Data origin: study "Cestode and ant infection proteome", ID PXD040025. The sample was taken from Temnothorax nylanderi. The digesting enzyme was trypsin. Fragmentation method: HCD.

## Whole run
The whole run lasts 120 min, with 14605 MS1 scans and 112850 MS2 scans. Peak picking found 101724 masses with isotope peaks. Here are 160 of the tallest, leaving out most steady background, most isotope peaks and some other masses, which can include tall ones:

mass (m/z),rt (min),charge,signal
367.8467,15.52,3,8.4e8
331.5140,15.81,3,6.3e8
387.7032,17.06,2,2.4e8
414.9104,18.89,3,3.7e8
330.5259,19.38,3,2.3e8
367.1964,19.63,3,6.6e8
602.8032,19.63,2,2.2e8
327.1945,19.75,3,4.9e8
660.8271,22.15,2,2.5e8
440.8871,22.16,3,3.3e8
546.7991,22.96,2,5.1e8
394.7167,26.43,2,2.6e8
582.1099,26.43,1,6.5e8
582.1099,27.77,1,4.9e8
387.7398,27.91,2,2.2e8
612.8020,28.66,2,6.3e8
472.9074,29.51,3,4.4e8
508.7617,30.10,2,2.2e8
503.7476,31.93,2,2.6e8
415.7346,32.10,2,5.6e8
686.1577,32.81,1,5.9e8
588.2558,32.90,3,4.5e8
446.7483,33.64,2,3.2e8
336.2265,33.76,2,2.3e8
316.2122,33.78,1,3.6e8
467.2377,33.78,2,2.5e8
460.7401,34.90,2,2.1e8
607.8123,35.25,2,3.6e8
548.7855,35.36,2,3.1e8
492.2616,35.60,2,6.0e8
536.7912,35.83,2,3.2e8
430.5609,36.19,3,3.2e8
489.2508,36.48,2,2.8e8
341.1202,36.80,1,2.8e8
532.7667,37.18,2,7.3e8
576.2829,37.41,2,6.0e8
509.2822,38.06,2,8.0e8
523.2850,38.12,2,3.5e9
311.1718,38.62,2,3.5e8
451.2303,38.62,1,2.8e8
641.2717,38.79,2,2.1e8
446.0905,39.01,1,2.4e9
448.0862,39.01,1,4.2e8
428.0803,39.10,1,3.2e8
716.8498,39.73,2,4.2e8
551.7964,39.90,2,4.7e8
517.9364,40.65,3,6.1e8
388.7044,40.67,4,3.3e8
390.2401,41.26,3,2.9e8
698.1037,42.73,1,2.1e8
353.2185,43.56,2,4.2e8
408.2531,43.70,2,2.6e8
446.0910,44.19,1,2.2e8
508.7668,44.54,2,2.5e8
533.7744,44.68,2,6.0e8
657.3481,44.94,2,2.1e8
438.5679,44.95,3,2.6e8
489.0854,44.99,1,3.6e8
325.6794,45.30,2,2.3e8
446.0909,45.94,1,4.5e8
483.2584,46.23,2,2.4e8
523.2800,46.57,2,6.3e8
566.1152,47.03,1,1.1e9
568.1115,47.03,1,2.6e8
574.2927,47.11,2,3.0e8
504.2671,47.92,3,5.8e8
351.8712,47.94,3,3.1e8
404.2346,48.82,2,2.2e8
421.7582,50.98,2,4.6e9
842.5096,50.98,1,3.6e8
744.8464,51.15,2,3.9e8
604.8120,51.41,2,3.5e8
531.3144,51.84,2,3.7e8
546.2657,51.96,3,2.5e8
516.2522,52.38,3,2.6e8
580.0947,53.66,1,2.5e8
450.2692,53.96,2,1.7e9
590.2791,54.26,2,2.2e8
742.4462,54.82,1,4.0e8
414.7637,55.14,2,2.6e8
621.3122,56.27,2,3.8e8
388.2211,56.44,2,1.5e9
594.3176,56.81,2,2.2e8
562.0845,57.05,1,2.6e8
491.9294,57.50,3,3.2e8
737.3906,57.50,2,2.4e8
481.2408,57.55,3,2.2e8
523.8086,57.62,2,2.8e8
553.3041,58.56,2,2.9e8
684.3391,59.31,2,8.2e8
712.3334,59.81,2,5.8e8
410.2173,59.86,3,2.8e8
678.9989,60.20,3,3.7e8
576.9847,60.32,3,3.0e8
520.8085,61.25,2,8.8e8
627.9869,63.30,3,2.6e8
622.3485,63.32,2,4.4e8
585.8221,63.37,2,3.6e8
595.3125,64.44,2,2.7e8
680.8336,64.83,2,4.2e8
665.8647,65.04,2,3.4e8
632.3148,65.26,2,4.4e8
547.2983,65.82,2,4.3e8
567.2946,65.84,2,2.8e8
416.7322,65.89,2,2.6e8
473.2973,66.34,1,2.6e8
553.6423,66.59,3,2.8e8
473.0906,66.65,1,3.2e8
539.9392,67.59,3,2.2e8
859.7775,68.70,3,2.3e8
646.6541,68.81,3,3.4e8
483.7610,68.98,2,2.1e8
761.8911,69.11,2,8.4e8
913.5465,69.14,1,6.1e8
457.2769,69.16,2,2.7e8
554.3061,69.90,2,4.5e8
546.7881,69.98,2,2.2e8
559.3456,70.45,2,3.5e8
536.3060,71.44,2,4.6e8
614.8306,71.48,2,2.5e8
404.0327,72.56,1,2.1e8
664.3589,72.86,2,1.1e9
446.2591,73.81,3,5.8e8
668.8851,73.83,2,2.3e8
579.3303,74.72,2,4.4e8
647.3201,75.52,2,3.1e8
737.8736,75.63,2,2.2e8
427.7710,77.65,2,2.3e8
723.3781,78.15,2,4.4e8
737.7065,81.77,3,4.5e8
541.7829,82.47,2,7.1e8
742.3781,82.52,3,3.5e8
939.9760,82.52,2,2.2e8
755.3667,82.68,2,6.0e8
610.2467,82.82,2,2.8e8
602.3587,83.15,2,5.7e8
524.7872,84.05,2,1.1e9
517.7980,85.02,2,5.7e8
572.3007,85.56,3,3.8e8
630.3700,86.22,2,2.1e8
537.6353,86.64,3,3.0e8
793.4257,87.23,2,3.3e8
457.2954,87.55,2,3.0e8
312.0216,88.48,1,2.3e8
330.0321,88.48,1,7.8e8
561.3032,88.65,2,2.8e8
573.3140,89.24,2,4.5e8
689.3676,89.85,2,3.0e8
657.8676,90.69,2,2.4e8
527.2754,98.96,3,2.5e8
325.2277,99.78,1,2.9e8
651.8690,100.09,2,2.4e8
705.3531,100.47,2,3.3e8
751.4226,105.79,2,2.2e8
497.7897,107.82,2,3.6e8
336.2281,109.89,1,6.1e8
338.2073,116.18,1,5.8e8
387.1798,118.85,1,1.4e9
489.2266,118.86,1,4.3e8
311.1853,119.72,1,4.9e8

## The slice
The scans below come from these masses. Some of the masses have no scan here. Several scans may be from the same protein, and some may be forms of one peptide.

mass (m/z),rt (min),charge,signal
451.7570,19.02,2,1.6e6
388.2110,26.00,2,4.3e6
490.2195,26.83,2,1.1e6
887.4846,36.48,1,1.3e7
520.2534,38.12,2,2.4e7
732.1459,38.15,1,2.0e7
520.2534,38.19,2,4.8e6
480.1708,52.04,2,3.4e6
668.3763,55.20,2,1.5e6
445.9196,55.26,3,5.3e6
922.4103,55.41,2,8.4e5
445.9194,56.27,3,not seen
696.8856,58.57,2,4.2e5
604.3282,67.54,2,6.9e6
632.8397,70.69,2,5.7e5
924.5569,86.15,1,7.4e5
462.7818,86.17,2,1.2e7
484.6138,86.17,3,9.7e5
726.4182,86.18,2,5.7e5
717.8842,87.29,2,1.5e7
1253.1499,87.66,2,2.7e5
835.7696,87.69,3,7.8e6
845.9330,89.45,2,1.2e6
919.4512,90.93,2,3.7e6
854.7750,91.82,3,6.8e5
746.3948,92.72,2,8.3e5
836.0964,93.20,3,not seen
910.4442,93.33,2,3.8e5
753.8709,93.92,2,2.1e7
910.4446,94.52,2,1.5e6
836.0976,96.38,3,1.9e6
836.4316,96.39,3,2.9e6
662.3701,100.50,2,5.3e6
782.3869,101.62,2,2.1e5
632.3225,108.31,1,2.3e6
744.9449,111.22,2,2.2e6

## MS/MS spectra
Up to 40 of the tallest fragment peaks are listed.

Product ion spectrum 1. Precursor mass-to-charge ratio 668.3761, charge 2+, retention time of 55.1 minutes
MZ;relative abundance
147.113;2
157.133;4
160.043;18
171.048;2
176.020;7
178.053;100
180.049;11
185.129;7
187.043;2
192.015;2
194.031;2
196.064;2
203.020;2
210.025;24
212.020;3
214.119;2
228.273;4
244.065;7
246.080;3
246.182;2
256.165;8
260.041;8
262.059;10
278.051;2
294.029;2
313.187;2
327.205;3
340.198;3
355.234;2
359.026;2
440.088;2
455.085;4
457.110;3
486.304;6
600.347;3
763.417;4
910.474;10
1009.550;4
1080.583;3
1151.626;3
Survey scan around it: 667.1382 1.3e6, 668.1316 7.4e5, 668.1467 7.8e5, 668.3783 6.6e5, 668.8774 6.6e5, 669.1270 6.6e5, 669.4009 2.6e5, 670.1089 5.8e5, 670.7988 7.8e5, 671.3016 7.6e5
Leading candidate: LAAAVFYNPNKK
Match probability: 99%
Close rivals: none in contention
Protein: Fatty acid synthase (LOC112456262, A0A6J1PYK4, Temnothorax curvispinosus)
Peak identities: 147.11 y_1, 157.13 a_2, 185.13 b_2, 256.17 b_3, 327.21 b_4, 486.30 y_4, 600.35 y_5, 763.42 y_6, 910.47 y_7, 1009.55 y_8, 1080.58 y_9, 1151.63 y_10

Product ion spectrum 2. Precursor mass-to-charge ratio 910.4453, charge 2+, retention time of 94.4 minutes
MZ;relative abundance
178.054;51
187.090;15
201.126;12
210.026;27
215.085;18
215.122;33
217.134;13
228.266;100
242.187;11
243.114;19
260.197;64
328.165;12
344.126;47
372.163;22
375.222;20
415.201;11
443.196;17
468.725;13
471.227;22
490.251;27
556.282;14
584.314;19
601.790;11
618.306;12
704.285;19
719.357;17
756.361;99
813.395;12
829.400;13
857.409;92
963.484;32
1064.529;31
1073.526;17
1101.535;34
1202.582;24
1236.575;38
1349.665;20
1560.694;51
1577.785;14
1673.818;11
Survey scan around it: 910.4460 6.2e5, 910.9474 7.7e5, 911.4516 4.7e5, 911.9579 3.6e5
Leading candidate: M[Oxidation]IE[Dehydrated]VIGDTPFTQDDLK
Match probability: 35%
Close rivals: none in contention
Protein: Fatty acid synthase (LOC112456262, A0A6J1PYK4, Temnothorax curvispinosus), if the peptide is right
Peak identities: 242.19 y_2-H2O, 243.11 b_2-H2O, 260.20 y_2, 372.16 b_3, 375.22 y_3, 471.23 b_4, 490.25 y_4, 584.31 b_5, 618.31 y_5, 704.29 int PFTQDD, 719.36 y_6, 756.36 b_7, 857.41 b_8, 963.48 y_8, 1064.53 y_9, 1101.54 b_10, 1202.58 b_11, 1236.58 y_11, 1349.67 y_12, 1560.69 b_14

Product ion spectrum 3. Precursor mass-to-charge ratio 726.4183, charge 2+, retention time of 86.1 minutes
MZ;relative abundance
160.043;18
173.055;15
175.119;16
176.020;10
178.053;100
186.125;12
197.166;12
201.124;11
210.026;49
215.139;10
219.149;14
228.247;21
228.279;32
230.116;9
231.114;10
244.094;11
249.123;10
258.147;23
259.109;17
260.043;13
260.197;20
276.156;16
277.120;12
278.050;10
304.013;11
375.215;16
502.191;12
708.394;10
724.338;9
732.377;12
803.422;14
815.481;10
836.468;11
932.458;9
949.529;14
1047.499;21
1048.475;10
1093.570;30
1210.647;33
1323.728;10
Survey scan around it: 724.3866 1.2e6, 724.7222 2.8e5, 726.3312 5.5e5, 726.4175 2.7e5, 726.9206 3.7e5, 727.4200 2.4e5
Leading candidate: KINFIQAYDVLK
Match probability: 99%
Close rivals: none in contention
Protein: Fatty acid synthase (LOC112456262, A0A6J1PYK4, Temnothorax curvispinosus)
Peak identities: 260.20 y_2, 708.39 y_6, 815.48 b_7, 949.53 y_8, 1093.57 b_9, 1210.65 y_10, 1323.73 y_11

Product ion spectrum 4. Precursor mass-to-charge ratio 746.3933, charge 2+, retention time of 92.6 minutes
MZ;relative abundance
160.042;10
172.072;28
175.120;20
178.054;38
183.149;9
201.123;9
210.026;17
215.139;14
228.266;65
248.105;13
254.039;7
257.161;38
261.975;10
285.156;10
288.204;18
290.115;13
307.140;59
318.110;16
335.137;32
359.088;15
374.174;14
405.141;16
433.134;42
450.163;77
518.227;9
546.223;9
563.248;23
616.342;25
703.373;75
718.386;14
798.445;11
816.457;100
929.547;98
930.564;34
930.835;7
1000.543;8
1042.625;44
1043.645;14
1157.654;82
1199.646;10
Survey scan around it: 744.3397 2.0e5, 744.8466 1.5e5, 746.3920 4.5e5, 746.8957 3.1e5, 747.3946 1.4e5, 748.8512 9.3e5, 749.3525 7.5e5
Leading candidate: [Carbamidomethyl]-NYDILLSAQEIR
Match probability: 55%
Close rivals: none in contention
Protein: Fatty acid synthase (LOC112456262, A0A6J1PYK4, Temnothorax curvispinosus), if the peptide is right
Peak identities: 172.07 b_1, 175.12 y_1, 201.12 int LS, 288.20 y_2, 307.14 a_2, 318.11 b_2-NH3, 335.14 b_2, 433.13 b_3-NH3, 450.16 b_3, 546.22 b_4-NH3, 563.25 b_4, 616.34 y_5, 703.37 y_6, 798.45 y_7-H2O, 816.46 y_7, 929.55 y_8, 1042.63 y_9, 1157.65 y_10

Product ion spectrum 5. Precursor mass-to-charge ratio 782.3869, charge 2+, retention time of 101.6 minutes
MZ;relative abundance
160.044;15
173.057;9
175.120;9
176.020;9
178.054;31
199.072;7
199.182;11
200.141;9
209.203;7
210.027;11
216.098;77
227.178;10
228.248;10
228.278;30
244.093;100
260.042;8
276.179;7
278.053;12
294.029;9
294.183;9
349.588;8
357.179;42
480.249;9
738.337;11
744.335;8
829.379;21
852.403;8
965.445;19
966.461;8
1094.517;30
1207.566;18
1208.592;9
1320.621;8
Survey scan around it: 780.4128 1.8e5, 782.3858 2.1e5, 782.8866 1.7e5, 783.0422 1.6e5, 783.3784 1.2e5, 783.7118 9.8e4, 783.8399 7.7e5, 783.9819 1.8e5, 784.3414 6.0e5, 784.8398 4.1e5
Leading candidate: [Carbamidomethyl]-DALIENLEEADFK
Match probability: 85%
Close rivals: D[Carbamidomethyl]ALIENLEEADFK - 5%
These differ only in where the modification sits.
Protein: Fatty acid synthase (LOC112456262, A0A6J1PYK4, Temnothorax curvispinosus)
Peak identities (best match): 173.06 b_1, 199.18 int LI-CO, 216.10 a_2, 227.18 int LI, 244.09 b_2, 294.18 y_2, 357.18 b_3, 480.25 y_4, 738.34 y_6, 965.45 y_8, 1094.52 y_9, 1207.57 y_10

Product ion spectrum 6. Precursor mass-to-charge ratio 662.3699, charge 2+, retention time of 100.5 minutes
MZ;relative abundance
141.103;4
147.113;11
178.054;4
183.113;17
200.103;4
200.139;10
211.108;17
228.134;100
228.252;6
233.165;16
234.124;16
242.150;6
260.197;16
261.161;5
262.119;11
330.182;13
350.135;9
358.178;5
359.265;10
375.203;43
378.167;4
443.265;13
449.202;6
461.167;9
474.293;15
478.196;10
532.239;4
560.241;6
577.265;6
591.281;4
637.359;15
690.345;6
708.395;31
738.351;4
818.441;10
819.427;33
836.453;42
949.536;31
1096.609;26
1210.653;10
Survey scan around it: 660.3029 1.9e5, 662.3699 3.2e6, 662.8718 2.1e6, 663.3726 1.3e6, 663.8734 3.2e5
Against scan 3, this peptide measures about 128.10 Da lighter. Shared peaks include that scan's y_2, y_6, y_8 and y_10.
Leading candidate: INFIQAYDVLK
Match probability: 99%
Close rivals: none in contention
Protein: Fatty acid synthase (LOC112456262, A0A6J1PYK4, Temnothorax curvispinosus)
Peak identities: 147.11 y_1, 200.10 int QA, 200.14 a_2, 211.11 b_2-NH3, 228.13 b_2, 233.17 int FI-CO, 234.12 int NF-CO, 242.15 int IQ, 260.20 y_2, 261.16 int FI, 262.12 int NF, 350.14 int AYD, 358.18 b_3-NH3, 359.27 y_3, 375.20 b_3, 378.17 int YDV, 449.20 int AYDV, 474.29 y_4, 478.20 int QAYD, 637.36 y_5, 708.40 y_6, 818.44 y_7-H2O, 819.43 y_7-NH3, 836.45 y_7, 949.54 y_8, 1096.61 y_9, 1210.65 y_10

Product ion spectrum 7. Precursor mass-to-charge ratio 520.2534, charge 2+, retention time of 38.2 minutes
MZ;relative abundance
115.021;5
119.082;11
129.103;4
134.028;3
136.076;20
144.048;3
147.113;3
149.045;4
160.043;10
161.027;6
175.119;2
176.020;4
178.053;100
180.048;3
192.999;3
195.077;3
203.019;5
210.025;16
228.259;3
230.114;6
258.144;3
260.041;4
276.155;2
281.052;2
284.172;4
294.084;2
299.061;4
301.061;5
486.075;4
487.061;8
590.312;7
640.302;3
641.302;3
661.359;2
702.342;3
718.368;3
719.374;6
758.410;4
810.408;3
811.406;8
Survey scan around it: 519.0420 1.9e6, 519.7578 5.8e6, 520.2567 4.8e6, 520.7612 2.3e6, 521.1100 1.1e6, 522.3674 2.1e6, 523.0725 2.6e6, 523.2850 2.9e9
Leading candidate: TGYQALC[Carbamidomethyl]AR
Match probability: 90%
Close rivals: none in contention
Protein: Fatty acid synthase (LOC112456262, A0A6J1PYK4, Temnothorax curvispinosus)
Peak identities: 136.08 imm Y, 175.12 y_1, 590.31 y_5, 718.37 y_6

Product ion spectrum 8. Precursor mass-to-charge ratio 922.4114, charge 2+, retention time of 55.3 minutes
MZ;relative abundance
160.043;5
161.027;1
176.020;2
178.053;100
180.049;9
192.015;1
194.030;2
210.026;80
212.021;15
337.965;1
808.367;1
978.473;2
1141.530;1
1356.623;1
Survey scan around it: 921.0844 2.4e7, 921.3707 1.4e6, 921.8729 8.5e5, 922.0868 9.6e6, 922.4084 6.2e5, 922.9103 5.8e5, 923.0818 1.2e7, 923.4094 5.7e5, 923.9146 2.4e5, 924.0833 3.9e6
Leading candidate: GNMGQTNYGLANSTMER
Match probability: 90%
Close rivals: none in contention
Protein: Fatty acid synthase (LOC112456262, A0A6J1PYK4, Temnothorax curvispinosus)
Peak identities: 808.37 y_7, 978.47 y_9, 1141.53 y_10, 1356.62 y_12

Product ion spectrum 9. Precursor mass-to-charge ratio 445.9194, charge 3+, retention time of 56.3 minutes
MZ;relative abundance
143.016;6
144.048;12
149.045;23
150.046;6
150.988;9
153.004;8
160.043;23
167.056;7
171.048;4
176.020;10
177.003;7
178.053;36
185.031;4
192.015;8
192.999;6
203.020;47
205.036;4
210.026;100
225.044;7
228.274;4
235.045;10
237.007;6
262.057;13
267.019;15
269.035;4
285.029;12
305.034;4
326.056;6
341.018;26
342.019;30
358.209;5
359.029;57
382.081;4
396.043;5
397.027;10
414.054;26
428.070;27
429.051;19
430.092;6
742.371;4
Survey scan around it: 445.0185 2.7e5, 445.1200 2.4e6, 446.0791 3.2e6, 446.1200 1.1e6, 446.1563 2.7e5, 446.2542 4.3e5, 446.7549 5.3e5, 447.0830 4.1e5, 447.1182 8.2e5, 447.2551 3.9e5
Leading candidate: KLAAAVFYNPNK
Match probability: 25%
Close rivals: none in contention
Protein: Fatty acid synthase (LOC112456262, A0A6J1PYK4, Temnothorax curvispinosus), if the peptide is right
Peak identities: 358.21 y_3

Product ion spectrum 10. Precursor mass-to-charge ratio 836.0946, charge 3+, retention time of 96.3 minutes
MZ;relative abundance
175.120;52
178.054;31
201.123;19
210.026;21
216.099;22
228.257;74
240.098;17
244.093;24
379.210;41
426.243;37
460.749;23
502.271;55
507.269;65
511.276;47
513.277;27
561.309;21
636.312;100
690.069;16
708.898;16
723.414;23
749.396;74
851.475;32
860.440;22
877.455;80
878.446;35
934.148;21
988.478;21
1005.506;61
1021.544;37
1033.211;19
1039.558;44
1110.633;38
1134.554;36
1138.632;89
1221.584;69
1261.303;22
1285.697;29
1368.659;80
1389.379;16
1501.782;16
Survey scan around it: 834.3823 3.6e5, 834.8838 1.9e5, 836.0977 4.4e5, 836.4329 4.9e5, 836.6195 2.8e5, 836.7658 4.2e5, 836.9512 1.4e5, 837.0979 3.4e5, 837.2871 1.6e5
Leading candidate: N[Deamidated]GAIRPLQSTVFSEQQLEQGFR
Match probability: 95%
Close rivals: none in contention
Protein: Fatty acid synthase (LOC112456262, A0A6J1PYK4, Temnothorax curvispinosus)
Peak identities: 175.12 y_1, 201.12 int TV, 216.10 a_3, 244.09 b_3, 379.21 y_3, 426.24 b_8²⁺, 460.75 b_9-H2O²⁺, 507.27 y_4, 511.28 b_10-H2O²⁺, 513.28 b_5, 561.31 b_11-NH3²⁺, 636.31 y_5, 723.41 b_7, 749.40 y_6, 851.48 b_8, 877.46 y_7, 988.48 y_8-NH3, 1005.51 y_8, 1021.54 b_10-H2O, 1039.56 b_10, 1110.63 a_11, 1134.55 y_9, 1138.63 b_11, 1221.58 y_10, 1285.70 b_12, 1368.66 y_11, 1501.78 b_14

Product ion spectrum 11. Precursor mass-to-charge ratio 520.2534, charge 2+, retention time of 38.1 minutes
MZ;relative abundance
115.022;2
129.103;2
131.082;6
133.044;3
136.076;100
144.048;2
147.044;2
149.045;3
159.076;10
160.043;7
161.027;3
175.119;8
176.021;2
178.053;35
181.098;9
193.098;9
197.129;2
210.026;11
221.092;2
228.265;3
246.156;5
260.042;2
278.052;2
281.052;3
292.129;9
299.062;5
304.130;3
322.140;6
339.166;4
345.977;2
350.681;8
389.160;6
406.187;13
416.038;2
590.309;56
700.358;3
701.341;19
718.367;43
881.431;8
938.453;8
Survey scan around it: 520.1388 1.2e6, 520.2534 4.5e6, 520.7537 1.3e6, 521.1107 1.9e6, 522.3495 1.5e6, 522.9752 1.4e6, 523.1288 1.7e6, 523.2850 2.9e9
The same precursor as scan 7 and at about the same time. Shared peaks include that scan's y_1, y_5 and y_6.
Leading candidate: TGYQALC[Carbamidomethyl]AR
Match probability: 99%
Close rivals: none in contention
Protein: Fatty acid synthase (LOC112456262, A0A6J1PYK4, Temnothorax curvispinosus)
Peak identities: 131.08 a_2, 133.04 imm C(cam), 136.08 imm Y, 159.08 b_2, 175.12 y_1, 193.10 int GY-CO, 221.09 int GY, 246.16 y_2, 292.13 int YQ, 304.13 b_3-H2O, 322.14 b_3, 389.16 y_3-NH3, 406.19 y_3, 590.31 y_5, 701.34 y_6-NH3, 718.37 y_6, 881.43 y_7, 938.45 y_8

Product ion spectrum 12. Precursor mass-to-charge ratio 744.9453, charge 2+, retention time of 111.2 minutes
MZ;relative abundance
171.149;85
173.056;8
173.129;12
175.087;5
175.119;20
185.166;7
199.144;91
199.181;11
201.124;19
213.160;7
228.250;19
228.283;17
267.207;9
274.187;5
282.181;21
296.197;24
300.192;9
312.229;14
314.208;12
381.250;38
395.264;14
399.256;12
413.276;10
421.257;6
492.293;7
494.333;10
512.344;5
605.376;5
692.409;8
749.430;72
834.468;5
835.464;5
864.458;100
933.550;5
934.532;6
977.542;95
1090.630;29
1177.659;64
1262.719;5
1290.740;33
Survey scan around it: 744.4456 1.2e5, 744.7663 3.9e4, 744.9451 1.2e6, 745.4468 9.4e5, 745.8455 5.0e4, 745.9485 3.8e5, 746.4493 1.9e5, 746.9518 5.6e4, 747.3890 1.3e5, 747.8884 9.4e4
Leading candidate: VVLSLIDGSLAFVR
Match probability: 99%
Close rivals: none in contention
Protein: Fatty acid synthase (LOC112456262, A0A6J1PYK4, Temnothorax curvispinosus)
Peak identities: 171.15 a_2, 173.06 int DG, 173.13 int LS-CO, 175.12 y_1, 185.17 int VL-CO, 199.14 b_2, 201.12 int LS, 213.16 int VL, 274.19 y_2, 282.18 int VLS-H2O, 296.20 int LSL-H2O, 300.19 int VLS, 312.23 b_3, 314.21 int LSL, 381.25 b_4-H2O, 399.26 b_4, 413.28 int VLSL, 421.26 y_3, 492.29 y_4, 494.33 b_5-H2O, 512.34 b_5, 605.38 y_5, 692.41 y_6, 749.43 y_7, 864.46 y_8, 977.54 y_9, 1090.63 y_10, 1177.66 y_11, 1290.74 y_12

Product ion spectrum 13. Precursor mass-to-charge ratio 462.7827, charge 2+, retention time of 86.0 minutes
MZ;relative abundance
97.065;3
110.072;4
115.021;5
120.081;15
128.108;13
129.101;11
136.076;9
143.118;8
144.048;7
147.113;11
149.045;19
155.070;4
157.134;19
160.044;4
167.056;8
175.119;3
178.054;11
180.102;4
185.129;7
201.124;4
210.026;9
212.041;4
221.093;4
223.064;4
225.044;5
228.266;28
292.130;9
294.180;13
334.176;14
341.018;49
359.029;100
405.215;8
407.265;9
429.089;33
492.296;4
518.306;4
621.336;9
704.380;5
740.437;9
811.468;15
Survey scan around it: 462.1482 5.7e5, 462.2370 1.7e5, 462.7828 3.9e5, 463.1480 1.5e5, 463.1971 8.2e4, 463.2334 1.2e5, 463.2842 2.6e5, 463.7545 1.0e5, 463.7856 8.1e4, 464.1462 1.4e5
Leading candidate: IAGYLLFK
Match probability: 99%
Close rivals: none in contention
Protein: Fatty acid synthase (LOC112456262, A0A6J1PYK4, Temnothorax curvispinosus)
Peak identities: 120.08 imm F, 129.10 y_1-H2O, 136.08 imm Y, 147.11 y_1, 157.13 a_2, 185.13 b_2, 292.13 int AGY, 294.18 y_2, 334.18 int GYL, 405.22 b_4, 407.27 y_3, 518.31 b_5, 740.44 y_6, 811.47 y_7

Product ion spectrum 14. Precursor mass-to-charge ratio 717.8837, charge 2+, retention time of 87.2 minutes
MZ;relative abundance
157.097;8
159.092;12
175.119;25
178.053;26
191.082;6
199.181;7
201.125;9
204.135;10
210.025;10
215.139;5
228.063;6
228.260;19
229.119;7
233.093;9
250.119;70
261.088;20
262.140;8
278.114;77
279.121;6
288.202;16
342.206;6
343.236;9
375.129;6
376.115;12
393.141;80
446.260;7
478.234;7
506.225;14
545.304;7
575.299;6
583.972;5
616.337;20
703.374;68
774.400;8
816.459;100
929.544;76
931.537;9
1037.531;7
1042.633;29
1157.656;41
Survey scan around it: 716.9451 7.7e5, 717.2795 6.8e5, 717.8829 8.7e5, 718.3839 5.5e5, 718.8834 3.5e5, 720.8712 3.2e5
Leading candidate: NYDILLSAQEIR
Match probability: 99%
Close rivals: none in contention
Protein: Fatty acid synthase (LOC112456262, A0A6J1PYK4, Temnothorax curvispinosus)
Peak identities: 175.12 y_1, 201.13 int LS, 229.12 int DI, 250.12 a_2, 261.09 b_2-NH3, 278.11 b_2, 288.20 y_2, 375.13 b_3-H2O, 376.12 b_3-NH3, 393.14 b_3, 506.23 b_4, 545.30 y_4, 616.34 y_5, 703.37 y_6, 816.46 y_7, 929.54 y_8, 1042.63 y_9, 1157.66 y_10

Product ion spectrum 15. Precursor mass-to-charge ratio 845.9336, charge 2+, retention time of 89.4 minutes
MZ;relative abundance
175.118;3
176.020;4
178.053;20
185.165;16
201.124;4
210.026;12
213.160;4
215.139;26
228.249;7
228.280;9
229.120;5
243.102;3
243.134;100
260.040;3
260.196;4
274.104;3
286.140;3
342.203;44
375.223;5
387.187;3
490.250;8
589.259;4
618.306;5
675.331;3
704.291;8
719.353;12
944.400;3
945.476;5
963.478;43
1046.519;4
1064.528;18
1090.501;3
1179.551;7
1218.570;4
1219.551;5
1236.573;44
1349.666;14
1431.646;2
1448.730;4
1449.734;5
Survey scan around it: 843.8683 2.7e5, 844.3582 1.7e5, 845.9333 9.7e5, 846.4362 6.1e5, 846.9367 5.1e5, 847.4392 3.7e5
Leading candidate: IEVIGDTPFTQDDLK
Match probability: 99%
Close rivals: none in contention
Protein: Fatty acid synthase (LOC112456262, A0A6J1PYK4, Temnothorax curvispinosus)
Peak identities: 185.17 int VI-CO, 201.12 int EV-CO, 213.16 int VI, 215.14 a_2, 229.12 int EV, 243.13 b_2, 260.20 y_2, 274.10 int GDT, 286.14 int IGD, 342.20 b_3, 375.22 y_3, 387.19 int IGDT, 490.25 y_4, 589.26 int PFTQD, 618.31 y_5, 675.33 y_12²⁺, 704.29 int PFTQDD, 719.35 y_6, 963.48 y_8, 1046.52 y_9-H2O, 1064.53 y_9, 1179.55 y_10, 1218.57 y_11-H2O, 1219.55 y_11-NH3, 1236.57 y_11, 1349.67 y_12, 1448.73 y_13, 1449.73 y_13 iso1

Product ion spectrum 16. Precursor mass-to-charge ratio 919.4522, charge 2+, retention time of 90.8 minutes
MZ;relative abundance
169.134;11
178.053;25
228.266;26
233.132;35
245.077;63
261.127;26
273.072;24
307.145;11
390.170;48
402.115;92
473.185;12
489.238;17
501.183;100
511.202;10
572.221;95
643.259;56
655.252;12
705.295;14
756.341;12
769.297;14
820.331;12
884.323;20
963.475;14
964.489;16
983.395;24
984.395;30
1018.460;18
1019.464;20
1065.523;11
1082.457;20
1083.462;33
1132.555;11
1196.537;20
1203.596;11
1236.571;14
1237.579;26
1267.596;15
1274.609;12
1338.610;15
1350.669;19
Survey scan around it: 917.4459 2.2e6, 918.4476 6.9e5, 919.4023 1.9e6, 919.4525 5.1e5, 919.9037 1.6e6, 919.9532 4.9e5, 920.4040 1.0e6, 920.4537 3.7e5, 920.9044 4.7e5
Compared with scan 15, this peptide measures about 147.04 Da heavier. Recurring here: scan 15's y_8 and y_11. Moved by the same mass: that scan's b_2 to 390.17 (b_3 here), b_3 to 489.24 (b_4 here).
Leading candidate: M[Oxidation]IEVIGDTPFTQDDLK
Match probability: 90%
Close rivals: none in contention
Protein: Fatty acid synthase (LOC112456262, A0A6J1PYK4, Temnothorax curvispinosus)
Peak identities: 233.13 a_2, 261.13 b_2, 390.17 b_3, 489.24 b_4, 963.48 y_8, 1236.57 y_11

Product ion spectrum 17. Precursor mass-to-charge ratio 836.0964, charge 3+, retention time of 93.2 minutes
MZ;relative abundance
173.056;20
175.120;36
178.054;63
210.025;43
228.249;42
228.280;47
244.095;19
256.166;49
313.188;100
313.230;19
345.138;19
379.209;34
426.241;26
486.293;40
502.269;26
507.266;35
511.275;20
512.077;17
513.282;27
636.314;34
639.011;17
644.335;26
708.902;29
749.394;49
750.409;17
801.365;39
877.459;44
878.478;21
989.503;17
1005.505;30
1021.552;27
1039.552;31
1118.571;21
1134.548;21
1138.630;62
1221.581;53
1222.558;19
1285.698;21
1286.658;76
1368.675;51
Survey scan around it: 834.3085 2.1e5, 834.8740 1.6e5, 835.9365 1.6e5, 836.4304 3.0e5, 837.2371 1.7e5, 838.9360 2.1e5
The same precursor as scan 10, but 3 min earlier. The peaks in common include that scan's y_4, y_5, y_6, y_7, y_8, y_9, y_10 and y_11.
Leading candidate: N[Deamidated]GAIRPLQSTVFSEQQLEQGFR
Match probability: 95%
Close rivals: none in contention
Protein: Fatty acid synthase (LOC112456262, A0A6J1PYK4, Temnothorax curvispinosus)
Peak identities: 173.06 b_2, 175.12 y_1, 244.10 b_3, 379.21 y_3, 426.24 b_8²⁺, 507.27 y_4, 511.28 b_10-H2O²⁺, 513.28 b_5, 636.31 y_5, 749.39 y_6, 877.46 y_7, 1005.51 y_8, 1021.55 b_10-H2O, 1039.55 b_10, 1134.55 y_9, 1138.63 b_11, 1221.58 y_10, 1285.70 b_12, 1368.68 y_11

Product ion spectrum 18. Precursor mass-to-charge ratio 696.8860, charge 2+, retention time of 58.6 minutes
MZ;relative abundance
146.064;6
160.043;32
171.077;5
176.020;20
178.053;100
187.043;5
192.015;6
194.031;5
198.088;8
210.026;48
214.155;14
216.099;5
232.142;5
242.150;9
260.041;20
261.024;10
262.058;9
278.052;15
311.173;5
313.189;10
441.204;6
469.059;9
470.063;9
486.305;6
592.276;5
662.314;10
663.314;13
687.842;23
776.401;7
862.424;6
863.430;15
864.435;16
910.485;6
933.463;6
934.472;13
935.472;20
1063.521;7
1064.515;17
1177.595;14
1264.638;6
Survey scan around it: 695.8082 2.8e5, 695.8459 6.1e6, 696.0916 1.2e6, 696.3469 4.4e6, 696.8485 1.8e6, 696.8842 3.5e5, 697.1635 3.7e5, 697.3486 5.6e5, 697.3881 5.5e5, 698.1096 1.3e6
Leading candidate: [Carbamidomethyl]-LAAAVFYNPNKK
Match probability: 35%
Close rivals: none in contention
Protein: Fatty acid synthase (LOC112456262, A0A6J1PYK4, Temnothorax curvispinosus), if the peptide is right
Peak identities: 214.16 a_2, 242.15 b_2, 313.19 b_3, 486.31 y_4, 910.49 y_7

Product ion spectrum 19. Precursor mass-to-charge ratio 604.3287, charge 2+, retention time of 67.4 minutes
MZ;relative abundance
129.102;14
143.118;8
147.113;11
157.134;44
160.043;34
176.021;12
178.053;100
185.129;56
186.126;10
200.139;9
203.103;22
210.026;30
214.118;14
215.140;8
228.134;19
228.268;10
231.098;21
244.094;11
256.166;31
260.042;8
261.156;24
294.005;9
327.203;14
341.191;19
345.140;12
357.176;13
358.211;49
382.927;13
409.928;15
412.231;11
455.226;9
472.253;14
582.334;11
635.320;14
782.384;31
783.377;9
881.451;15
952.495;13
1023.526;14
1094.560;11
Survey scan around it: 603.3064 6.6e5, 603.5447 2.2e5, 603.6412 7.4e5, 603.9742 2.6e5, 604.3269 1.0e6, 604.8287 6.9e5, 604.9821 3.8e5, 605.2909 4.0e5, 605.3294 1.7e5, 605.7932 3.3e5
Against scan 1, this peptide measures about 128.09 Da lighter. Shared peaks include that scan's b_2, b_3, b_4 and y_1. Moved by the same mass: scan 1's y_4 to 358.21 (y_3 here), y_5 to 472.25 (y_4 here), y_6 to 635.32 (y_5 here), y_7 to 782.38 (y_6 here), y_8 to 881.45 (y_7 here).
Leading candidate: LAAAVFYNPNK
Match probability: 99%
Close rivals: none in contention
Protein: Fatty acid synthase (LOC112456262, A0A6J1PYK4, Temnothorax curvispinosus)
Peak identities: 129.10 y_1-H2O, 147.11 y_1, 157.13 a_2, 185.13 b_2, 214.12 int AAA, 256.17 b_3, 261.16 y_2, 327.20 b_4, 358.21 y_3, 455.23 y_4-NH3, 472.25 y_4, 635.32 y_5, 782.38 y_6, 881.45 y_7, 952.50 y_8, 1023.53 y_9, 1094.56 y_10

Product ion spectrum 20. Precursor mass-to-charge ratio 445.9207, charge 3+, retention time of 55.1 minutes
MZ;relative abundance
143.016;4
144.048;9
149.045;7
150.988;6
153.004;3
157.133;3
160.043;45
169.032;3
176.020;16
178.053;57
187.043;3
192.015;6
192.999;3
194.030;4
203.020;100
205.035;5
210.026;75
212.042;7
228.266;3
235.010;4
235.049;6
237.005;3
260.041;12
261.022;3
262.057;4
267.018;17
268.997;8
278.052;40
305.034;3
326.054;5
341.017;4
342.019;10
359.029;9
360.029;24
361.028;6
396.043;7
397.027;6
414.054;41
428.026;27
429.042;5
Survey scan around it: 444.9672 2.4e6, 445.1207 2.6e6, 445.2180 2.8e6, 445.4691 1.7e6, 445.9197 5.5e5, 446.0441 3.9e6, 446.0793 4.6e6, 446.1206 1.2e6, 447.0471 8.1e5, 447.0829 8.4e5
Leading candidate: LAAAVFYNPNKK
Match probability: 60%
Close rivals: none in contention
Protein: Fatty acid synthase (LOC112456262, A0A6J1PYK4, Temnothorax curvispinosus), if the peptide is right
Peak identities: 157.13 a_2

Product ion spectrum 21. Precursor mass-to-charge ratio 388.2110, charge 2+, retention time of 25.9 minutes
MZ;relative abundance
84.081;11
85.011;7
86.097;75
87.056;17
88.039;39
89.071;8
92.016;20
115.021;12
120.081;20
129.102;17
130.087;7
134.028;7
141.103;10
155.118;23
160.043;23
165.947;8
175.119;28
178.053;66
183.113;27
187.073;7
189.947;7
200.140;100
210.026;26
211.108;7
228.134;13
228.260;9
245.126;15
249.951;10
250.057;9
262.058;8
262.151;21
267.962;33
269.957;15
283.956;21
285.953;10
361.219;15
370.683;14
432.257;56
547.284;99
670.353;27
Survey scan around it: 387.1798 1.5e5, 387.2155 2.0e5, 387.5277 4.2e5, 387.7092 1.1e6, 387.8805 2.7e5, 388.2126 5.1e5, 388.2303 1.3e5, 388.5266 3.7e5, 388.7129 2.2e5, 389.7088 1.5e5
Leading candidate: NLDAVSR selected as M+1
Match probability: 99%
Close rivals: none in contention
Protein: Fatty acid synthase (LOC112456262, A0A6J1PYK4, Temnothorax curvispinosus)
Peak identities: 86.10 imm L/I, 87.06 a_1, 88.04 imm D, 175.12 y_1, 187.07 int DA, 200.14 a_2, 211.11 b_2-NH3, 228.13 b_2, 245.13 y_2-NH3, 262.15 y_2, 361.22 y_3, 432.26 y_4, 547.28 y_5

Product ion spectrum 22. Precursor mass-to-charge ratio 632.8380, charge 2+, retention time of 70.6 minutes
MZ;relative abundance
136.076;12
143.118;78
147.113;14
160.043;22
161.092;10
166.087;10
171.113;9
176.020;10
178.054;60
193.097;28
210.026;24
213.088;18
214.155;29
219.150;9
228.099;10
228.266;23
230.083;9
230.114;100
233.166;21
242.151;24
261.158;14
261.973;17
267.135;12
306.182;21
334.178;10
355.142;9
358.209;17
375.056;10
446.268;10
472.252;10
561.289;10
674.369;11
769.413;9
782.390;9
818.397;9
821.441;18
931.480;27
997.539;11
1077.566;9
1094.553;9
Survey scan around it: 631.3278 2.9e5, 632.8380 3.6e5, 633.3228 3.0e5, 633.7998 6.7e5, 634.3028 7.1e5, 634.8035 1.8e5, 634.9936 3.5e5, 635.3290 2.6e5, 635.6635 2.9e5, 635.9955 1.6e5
Compared with scan 19, this peptide measures about 57.02 Da heavier. The peaks in common include that scan's y_1, y_2, y_3, y_4 and y_6. Moved by the same mass: scan 19's b_2 to 242.15.
Leading candidate: [Carbamidomethyl]-LAAAVFYNPNK
Match probability: 85%
Close rivals: none in contention
Protein: Fatty acid synthase (LOC112456262, A0A6J1PYK4, Temnothorax curvispinosus)
Peak identities: 136.08 imm Y, 143.12 a_1, 147.11 y_1, 171.11 b_1, 214.16 a_2, 242.15 b_2, 261.16 y_2, 358.21 y_3, 472.25 y_4, 782.39 y_6

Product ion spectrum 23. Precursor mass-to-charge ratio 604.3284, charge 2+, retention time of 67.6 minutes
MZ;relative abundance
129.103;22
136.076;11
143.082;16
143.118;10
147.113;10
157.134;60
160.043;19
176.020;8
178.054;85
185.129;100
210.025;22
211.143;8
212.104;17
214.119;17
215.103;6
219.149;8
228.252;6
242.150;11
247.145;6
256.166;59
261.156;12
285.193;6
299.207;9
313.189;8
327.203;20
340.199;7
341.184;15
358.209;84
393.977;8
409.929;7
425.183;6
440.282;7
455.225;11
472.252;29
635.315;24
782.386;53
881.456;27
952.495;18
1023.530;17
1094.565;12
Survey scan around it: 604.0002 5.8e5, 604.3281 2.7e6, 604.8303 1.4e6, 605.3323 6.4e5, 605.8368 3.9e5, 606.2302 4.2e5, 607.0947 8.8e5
Same precursor as scan 19 and at about the same time. The peaks in common include scan 19's y_3, y_4, y_5, y_6, y_7, y_8, y_9 and y_10.
Leading candidate: LAAAVFYNPNK
Match probability: 99%
Close rivals: none in contention
Protein: Fatty acid synthase (LOC112456262, A0A6J1PYK4, Temnothorax curvispinosus)
Peak identities: 129.10 y_1-H2O, 136.08 imm Y, 143.08 int AA, 147.11 y_1, 157.13 a_2, 185.13 b_2, 212.10 int NP, 214.12 int AAA, 219.15 int VF-CO, 242.15 int AAV, 247.15 int VF, 256.17 b_3, 261.16 y_2, 299.21 a_4, 313.19 int AAAV, 327.20 b_4, 340.20 y_3-H2O, 341.18 y_3-NH3, 358.21 y_3, 425.18 int FYN, 455.23 y_4-NH3, 472.25 y_4, 635.32 y_5, 782.39 y_6, 881.46 y_7, 952.50 y_8, 1023.53 y_9, 1094.57 y_10

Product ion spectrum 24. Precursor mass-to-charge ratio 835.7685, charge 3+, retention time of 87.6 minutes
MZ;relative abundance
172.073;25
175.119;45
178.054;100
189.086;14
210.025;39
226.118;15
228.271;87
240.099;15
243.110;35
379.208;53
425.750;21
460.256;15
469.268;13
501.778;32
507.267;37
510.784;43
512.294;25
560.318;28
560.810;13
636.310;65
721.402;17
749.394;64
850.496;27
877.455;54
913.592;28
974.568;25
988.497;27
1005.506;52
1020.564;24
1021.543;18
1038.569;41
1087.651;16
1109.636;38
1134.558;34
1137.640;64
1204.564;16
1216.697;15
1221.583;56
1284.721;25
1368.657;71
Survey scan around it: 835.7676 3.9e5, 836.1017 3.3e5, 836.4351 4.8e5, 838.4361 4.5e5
Against scan 10, the neutral mass is about 0.98 Da lighter. Recurring here: that scan's y_4, y_5, y_6, y_7, y_8, y_9, y_10 and y_11. Shifted by that mass, divided by the ion's charge: scan 10's b_3 to 243.11, b_5 to 512.29, b_8 to 850.50, b_8²⁺ to 425.75, b_10 to 1038.57.
Leading candidate: NGAIRPLQSTVFSEQQLEQGFR
Match probability: 99%
Close rivals: none in contention
Protein: Fatty acid synthase (LOC112456262, A0A6J1PYK4, Temnothorax curvispinosus)
Peak identities: 172.07 b_2, 175.12 y_1, 189.09 int ST, 243.11 b_3, 379.21 y_3, 425.75 b_8²⁺, 460.26 b_9-H2O²⁺, 469.27 b_9²⁺, 507.27 y_4, 510.78 b_10-H2O²⁺, 512.29 b_5, 560.32 b_11-H2O²⁺, 560.81 b_11-NH3²⁺, 636.31 y_5, 749.39 y_6, 850.50 b_8, 877.46 y_7, 988.50 y_8-NH3, 1005.51 y_8, 1020.56 b_10-H2O, 1021.54 b_10-NH3, 1038.57 b_10, 1134.56 y_9, 1137.64 b_11, 1204.56 y_10-NH3, 1221.58 y_10, 1284.72 b_12, 1368.66 y_11

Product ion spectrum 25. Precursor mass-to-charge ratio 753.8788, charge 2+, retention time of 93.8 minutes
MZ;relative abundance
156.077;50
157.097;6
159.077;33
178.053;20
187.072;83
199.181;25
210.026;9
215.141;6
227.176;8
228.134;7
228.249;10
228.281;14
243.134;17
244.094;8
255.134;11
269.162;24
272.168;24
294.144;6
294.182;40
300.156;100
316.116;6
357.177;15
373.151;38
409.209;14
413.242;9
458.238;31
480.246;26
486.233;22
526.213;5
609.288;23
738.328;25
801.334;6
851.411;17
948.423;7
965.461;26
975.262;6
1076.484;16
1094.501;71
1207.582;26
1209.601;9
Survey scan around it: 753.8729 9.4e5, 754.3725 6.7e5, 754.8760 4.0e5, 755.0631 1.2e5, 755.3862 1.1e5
Relative to scan 5, the neutral mass is about 57.02 Da lighter. The peaks in common include scan 5's y_2, y_4, y_6, y_8, y_9 and y_10. Moved by the same mass: scan 5's b_2 to 187.07, b_3 to 300.16.
Leading candidate: DALIENLEEADFK
Match probability: 90%
Close rivals: none in contention
Protein: Fatty acid synthase (LOC112456262, A0A6J1PYK4, Temnothorax curvispinosus)
Peak identities: 159.08 a_2, 187.07 b_2, 199.18 int LI-CO, 215.14 int IE-CO, 227.18 int LI, 228.13 int NL, 243.13 int IE, 244.09 int EN, 294.18 y_2, 300.16 b_3, 316.12 int EAD, 357.18 int IEN, 409.21 y_3, 413.24 b_4, 480.25 y_4, 609.29 y_5, 738.33 y_6, 851.41 y_7, 948.42 y_8-NH3, 965.46 y_8, 1076.48 y_9-H2O, 1094.50 y_9, 1207.58 y_10

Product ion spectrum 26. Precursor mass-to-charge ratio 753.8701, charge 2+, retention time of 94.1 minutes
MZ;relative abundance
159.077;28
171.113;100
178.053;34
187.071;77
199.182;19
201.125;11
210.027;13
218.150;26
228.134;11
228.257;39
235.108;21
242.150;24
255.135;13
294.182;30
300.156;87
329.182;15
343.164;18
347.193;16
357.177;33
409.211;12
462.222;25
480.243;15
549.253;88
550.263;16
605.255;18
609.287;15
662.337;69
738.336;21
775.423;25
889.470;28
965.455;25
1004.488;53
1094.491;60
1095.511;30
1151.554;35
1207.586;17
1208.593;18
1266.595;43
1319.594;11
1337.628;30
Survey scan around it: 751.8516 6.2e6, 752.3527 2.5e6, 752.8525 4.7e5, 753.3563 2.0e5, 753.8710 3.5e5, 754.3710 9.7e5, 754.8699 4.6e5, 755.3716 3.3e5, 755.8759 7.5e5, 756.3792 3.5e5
The same precursor as scan 25 and at about the same time. The peaks in common include scan 25's y_2, y_3, y_4, y_5, y_6, y_8, y_9 and y_10.
Leading candidate: DALIENLEEADFK
Match probability: 99%
Close rivals: none in contention
Protein: Fatty acid synthase (LOC112456262, A0A6J1PYK4, Temnothorax curvispinosus)
Peak identities: 159.08 a_2, 187.07 b_2, 294.18 y_2, 300.16 b_3, 357.18 int IEN, 409.21 y_3, 480.24 y_4, 609.29 y_5, 738.34 y_6, 965.46 y_8, 1094.49 y_9, 1207.59 y_10, 1208.59 y_10 iso1

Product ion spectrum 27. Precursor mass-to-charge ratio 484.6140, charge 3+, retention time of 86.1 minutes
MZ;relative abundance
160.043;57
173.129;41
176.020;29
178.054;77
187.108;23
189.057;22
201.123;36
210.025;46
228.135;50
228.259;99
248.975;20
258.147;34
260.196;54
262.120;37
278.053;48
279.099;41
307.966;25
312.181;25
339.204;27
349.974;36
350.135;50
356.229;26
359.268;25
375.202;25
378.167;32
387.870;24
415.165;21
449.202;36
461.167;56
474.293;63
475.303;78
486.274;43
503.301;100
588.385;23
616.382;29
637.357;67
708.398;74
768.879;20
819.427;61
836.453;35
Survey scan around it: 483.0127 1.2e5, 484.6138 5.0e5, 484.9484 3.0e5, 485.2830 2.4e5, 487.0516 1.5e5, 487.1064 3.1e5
Compared with scan 6, the neutral mass is about 128.09 Da heavier. Shared peaks include that scan's y_2, y_3, y_4, y_5, y_6 and y_7. Shifted by that mass: scan 6's b_2 to 356.23 (b_3 here), b_3 to 503.30 (b_4 here).
Leading candidate: KINFIQAYDVLK
Match probability: 99%
Close rivals: none in contention
Protein: Fatty acid synthase (LOC112456262, A0A6J1PYK4, Temnothorax curvispinosus)
Peak identities: 260.20 y_2, 339.20 b_3-NH3, 350.14 int AYD, 356.23 b_3, 359.27 y_3, 375.20 int INF, 378.17 int YDV, 449.20 int AYDV, 474.29 y_4, 475.30 a_4, 486.27 b_4-NH3, 503.30 b_4, 588.39 a_5, 616.38 b_5, 637.36 y_5, 708.40 y_6, 819.43 y_7-NH3, 836.45 y_7

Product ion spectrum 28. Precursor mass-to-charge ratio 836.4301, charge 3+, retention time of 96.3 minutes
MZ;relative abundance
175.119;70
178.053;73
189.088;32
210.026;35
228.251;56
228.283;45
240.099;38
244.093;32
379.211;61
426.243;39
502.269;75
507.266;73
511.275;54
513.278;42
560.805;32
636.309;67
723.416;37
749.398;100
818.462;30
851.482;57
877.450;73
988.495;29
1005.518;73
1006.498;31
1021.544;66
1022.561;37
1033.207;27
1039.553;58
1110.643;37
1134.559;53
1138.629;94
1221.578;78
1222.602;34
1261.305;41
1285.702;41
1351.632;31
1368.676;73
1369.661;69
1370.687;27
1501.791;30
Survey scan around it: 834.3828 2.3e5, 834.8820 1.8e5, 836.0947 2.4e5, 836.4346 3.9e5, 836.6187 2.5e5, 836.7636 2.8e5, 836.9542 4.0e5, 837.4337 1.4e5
Leading candidate: N[Deamidated]GAIRPLQSTVFSEQQLEQGFR selected as M+1
Match probability: 90%
Close rivals: none in contention
Protein: Fatty acid synthase (LOC112456262, A0A6J1PYK4, Temnothorax curvispinosus)
Peak identities: 175.12 y_1, 189.09 int ST, 244.09 b_3, 379.21 y_3, 426.24 b_8²⁺, 507.27 y_4, 511.28 b_10-H2O²⁺, 513.28 b_5, 560.81 b_11-H2O²⁺, 636.31 y_5, 723.42 b_7, 749.40 y_6, 851.48 b_8, 877.45 y_7, 988.50 y_8-NH3, 1005.52 y_8, 1021.54 b_10-H2O, 1039.55 b_10, 1134.56 y_9, 1138.63 b_11, 1221.58 y_10, 1285.70 b_12, 1351.63 y_11-NH3, 1368.68 y_11, 1501.79 b_14

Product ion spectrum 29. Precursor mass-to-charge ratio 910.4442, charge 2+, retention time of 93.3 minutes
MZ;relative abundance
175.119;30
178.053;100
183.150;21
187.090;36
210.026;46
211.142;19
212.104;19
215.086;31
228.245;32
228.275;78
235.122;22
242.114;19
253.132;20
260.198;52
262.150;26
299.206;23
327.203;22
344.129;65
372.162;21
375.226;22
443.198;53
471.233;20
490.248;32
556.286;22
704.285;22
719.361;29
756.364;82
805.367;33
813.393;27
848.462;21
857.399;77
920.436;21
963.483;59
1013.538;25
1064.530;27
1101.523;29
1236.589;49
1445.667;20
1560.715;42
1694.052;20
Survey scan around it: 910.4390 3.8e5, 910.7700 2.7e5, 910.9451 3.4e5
Compared with scan 16, this peptide measures about 18.02 Da lighter. Recurring here: that scan's y_8 and y_11. Shifted by that mass: scan 16's b_3 to 372.16, b_4 to 471.23.
Leading candidate: M[Oxidation]IE[Dehydrated]VIGDTPFTQDDLK
Match probability: 85%
Close rivals: none in contention
Protein: Fatty acid synthase (LOC112456262, A0A6J1PYK4, Temnothorax curvispinosus)
Peak identities: 260.20 y_2, 372.16 b_3, 375.23 y_3, 471.23 b_4, 490.25 y_4, 719.36 y_6, 756.36 b_7, 963.48 y_8, 1064.53 y_9, 1101.52 b_10, 1236.59 y_11, 1445.67 b_13, 1560.72 b_14

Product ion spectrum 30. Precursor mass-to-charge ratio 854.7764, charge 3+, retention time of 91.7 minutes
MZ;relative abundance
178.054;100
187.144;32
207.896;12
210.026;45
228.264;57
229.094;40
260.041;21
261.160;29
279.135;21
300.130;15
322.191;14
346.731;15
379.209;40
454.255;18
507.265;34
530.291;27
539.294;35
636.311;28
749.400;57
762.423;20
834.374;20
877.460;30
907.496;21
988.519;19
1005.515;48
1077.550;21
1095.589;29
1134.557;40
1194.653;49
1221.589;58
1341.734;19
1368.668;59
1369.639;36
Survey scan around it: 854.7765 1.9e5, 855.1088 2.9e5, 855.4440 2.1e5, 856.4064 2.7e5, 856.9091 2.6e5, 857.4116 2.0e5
Compared with scan 24, the neutral mass is about 57.02 Da heavier. Recurring here: that scan's y_4, y_5, y_6, y_7, y_8, y_9, y_10 and y_11. Shifted by that mass, divided by the ion's charge: scan 24's b_2 to 229.09, b_3 to 300.13, b_8²⁺ to 454.26, b_10 to 1095.59, b_11 to 1194.65.
Leading candidate: [Carbamidomethyl]-NGAIRPLQSTVFSEQQLEQGFR
Match probability: 70%
Close rivals: none in contention
Protein: Fatty acid synthase (LOC112456262, A0A6J1PYK4, Temnothorax curvispinosus), if the peptide is right
Peak identities: 229.09 b_2, 300.13 b_3, 322.19 y_2, 379.21 y_3, 454.26 b_8²⁺, 507.27 y_4, 539.29 b_10-H2O²⁺, 636.31 y_5, 749.40 y_6, 762.42 b_7-NH3, 877.46 y_7, 907.50 b_8, 1005.52 y_8, 1095.59 b_10, 1134.56 y_9, 1194.65 b_11, 1221.59 y_10, 1341.73 b_12, 1368.67 y_11

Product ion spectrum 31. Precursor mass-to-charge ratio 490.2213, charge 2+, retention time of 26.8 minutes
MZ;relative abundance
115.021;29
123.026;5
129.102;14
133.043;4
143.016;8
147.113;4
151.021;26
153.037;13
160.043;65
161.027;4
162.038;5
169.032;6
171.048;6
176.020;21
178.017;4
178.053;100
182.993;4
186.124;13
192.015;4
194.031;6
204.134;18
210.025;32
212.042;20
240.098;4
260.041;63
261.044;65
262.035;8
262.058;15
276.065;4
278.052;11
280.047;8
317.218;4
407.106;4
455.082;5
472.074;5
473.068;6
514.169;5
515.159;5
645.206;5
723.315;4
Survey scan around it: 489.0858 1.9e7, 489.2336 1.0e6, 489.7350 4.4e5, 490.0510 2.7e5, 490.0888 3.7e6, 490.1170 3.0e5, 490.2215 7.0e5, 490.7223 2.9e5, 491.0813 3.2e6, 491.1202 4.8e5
Leading candidate: QQC[Carbamidomethyl]DMIGK
Match probability: 90%
Close rivals: none in contention
Protein: Fatty acid synthase (LOC112456262, A0A6J1PYK4, Temnothorax curvispinosus)
Peak identities: 129.10 y_1-H2O, 133.04 imm C(cam), 147.11 y_1, 186.12 y_2-H2O, 204.13 y_2, 240.10 b_2-NH3, 317.22 y_3, 514.17 b_4-H2O, 515.16 b_4-NH3, 645.21 b_5-H2O, 723.32 y_6

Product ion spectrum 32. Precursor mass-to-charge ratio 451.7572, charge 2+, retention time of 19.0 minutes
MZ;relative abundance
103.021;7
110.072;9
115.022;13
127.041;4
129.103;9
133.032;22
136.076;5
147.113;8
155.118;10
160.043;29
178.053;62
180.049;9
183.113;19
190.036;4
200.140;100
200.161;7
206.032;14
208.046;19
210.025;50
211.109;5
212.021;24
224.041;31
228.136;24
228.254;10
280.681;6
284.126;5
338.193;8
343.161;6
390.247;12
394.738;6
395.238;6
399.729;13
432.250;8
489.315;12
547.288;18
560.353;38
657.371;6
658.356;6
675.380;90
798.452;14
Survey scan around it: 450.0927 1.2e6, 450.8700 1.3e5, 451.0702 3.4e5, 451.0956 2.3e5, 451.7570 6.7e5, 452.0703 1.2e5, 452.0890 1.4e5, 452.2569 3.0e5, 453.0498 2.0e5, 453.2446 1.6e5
Leading candidate: NLDAVSRK
Match probability: 99%
Close rivals: none in contention
Protein: Fatty acid synthase (LOC112456262, A0A6J1PYK4, Temnothorax curvispinosus)
Peak identities: 129.10 y_1-H2O, 147.11 y_1, 200.14 a_2, 211.11 b_2-NH3, 228.14 b_2, 280.68 y_5²⁺, 338.19 y_6²⁺, 343.16 b_3, 390.25 y_3, 394.74 y_7²⁺, 489.32 y_4, 560.35 y_5, 657.37 y_6-H2O, 658.36 y_6-NH3, 675.38 y_6

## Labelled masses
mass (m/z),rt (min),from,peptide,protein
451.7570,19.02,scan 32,NLDAVSRK,Fatty acid synthase (A0A6J1PYK4)
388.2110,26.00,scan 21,NLDAVSR selected as M+1,Fatty acid synthase (A0A6J1PYK4)
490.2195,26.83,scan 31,QQC[Carbamidomethyl]DMIGK,Fatty acid synthase (A0A6J1PYK4)
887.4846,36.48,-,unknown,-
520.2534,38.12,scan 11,TGYQALC[Carbamidomethyl]AR,Fatty acid synthase (A0A6J1PYK4)
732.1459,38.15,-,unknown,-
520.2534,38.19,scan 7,TGYQALC[Carbamidomethyl]AR,Fatty acid synthase (A0A6J1PYK4)
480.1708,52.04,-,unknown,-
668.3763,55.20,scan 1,LAAAVFYNPNKK,Fatty acid synthase (A0A6J1PYK4)
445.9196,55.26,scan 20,LAAAVFYNPNKK (uncertain),"Fatty acid synthase (A0A6J1PYK4), if the peptide is right"
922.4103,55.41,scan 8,GNMGQTNYGLANSTMER,Fatty acid synthase (A0A6J1PYK4)
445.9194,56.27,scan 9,KLAAAVFYNPNK (only a guess),"Fatty acid synthase (A0A6J1PYK4), if the peptide is right"
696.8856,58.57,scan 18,[Carbamidomethyl]-LAAAVFYNPNKK (only a guess),"Fatty acid synthase (A0A6J1PYK4), if the peptide is right"
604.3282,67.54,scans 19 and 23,LAAAVFYNPNK,Fatty acid synthase (A0A6J1PYK4)
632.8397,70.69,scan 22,[Carbamidomethyl]-LAAAVFYNPNK,Fatty acid synthase (A0A6J1PYK4)
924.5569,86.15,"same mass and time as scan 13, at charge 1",IAGYLLFK,Fatty acid synthase (A0A6J1PYK4)
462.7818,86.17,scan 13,IAGYLLFK,Fatty acid synthase (A0A6J1PYK4)
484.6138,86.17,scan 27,KINFIQAYDVLK,Fatty acid synthase (A0A6J1PYK4)
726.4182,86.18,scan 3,KINFIQAYDVLK,Fatty acid synthase (A0A6J1PYK4)
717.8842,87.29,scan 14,NYDILLSAQEIR,Fatty acid synthase (A0A6J1PYK4)
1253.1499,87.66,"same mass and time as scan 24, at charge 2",NGAIRPLQSTVFSEQQLEQGFR,Fatty acid synthase (A0A6J1PYK4)
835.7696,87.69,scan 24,NGAIRPLQSTVFSEQQLEQGFR,Fatty acid synthase (A0A6J1PYK4)
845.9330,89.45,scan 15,IEVIGDTPFTQDDLK,Fatty acid synthase (A0A6J1PYK4)
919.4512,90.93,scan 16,M[Oxidation]IEVIGDTPFTQDDLK,Fatty acid synthase (A0A6J1PYK4)
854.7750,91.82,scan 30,[Carbamidomethyl]-NGAIRPLQSTVFSEQQLEQGFR (uncertain),"Fatty acid synthase (A0A6J1PYK4), if the peptide is right"
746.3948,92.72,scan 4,[Carbamidomethyl]-NYDILLSAQEIR (uncertain),"Fatty acid synthase (A0A6J1PYK4), if the peptide is right"
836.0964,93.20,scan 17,N[Deamidated]GAIRPLQSTVFSEQQLEQGFR,Fatty acid synthase (A0A6J1PYK4)
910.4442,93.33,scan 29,M[Oxidation]IE[Dehydrated]VIGDTPFTQDDLK,Fatty acid synthase (A0A6J1PYK4)
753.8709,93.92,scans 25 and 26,DALIENLEEADFK,Fatty acid synthase (A0A6J1PYK4)
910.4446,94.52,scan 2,M[Oxidation]IE[Dehydrated]VIGDTPFTQDDLK (only a guess),"Fatty acid synthase (A0A6J1PYK4), if the peptide is right"
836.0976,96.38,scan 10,N[Deamidated]GAIRPLQSTVFSEQQLEQGFR,Fatty acid synthase (A0A6J1PYK4)
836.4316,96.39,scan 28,N[Deamidated]GAIRPLQSTVFSEQQLEQGFR selected as M+1,Fatty acid synthase (A0A6J1PYK4)
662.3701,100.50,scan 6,INFIQAYDVLK,Fatty acid synthase (A0A6J1PYK4)
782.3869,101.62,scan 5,[Carbamidomethyl]-DALIENLEEADFK (site uncertain),Fatty acid synthase (A0A6J1PYK4)
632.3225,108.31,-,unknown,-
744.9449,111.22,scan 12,VVLSLIDGSLAFVR,Fatty acid synthase (A0A6J1PYK4)

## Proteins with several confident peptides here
- Scans 1, 3, 5, 6, 7, 8, 10, 11, 12, 13, 14, 15, 16, 17, 19, 21, 22, 23, 24, 25, 26, 27, 28, 29, 31 and 32: 16 peptides of Fatty acid synthase (LOC112456262, A0A6J1PYK4, Temnothorax curvispinosus). These scans cover residues 1738-1759, 1840-1848, 1895-1907, 1919-1926, 1945-1961, 2085-2096, 2250-2271, 2297-2308, 2320-2343 and 2345-2356 of its 2414 residues. Scans 2, 4, 9, 18, 20 and 30 may belong here too.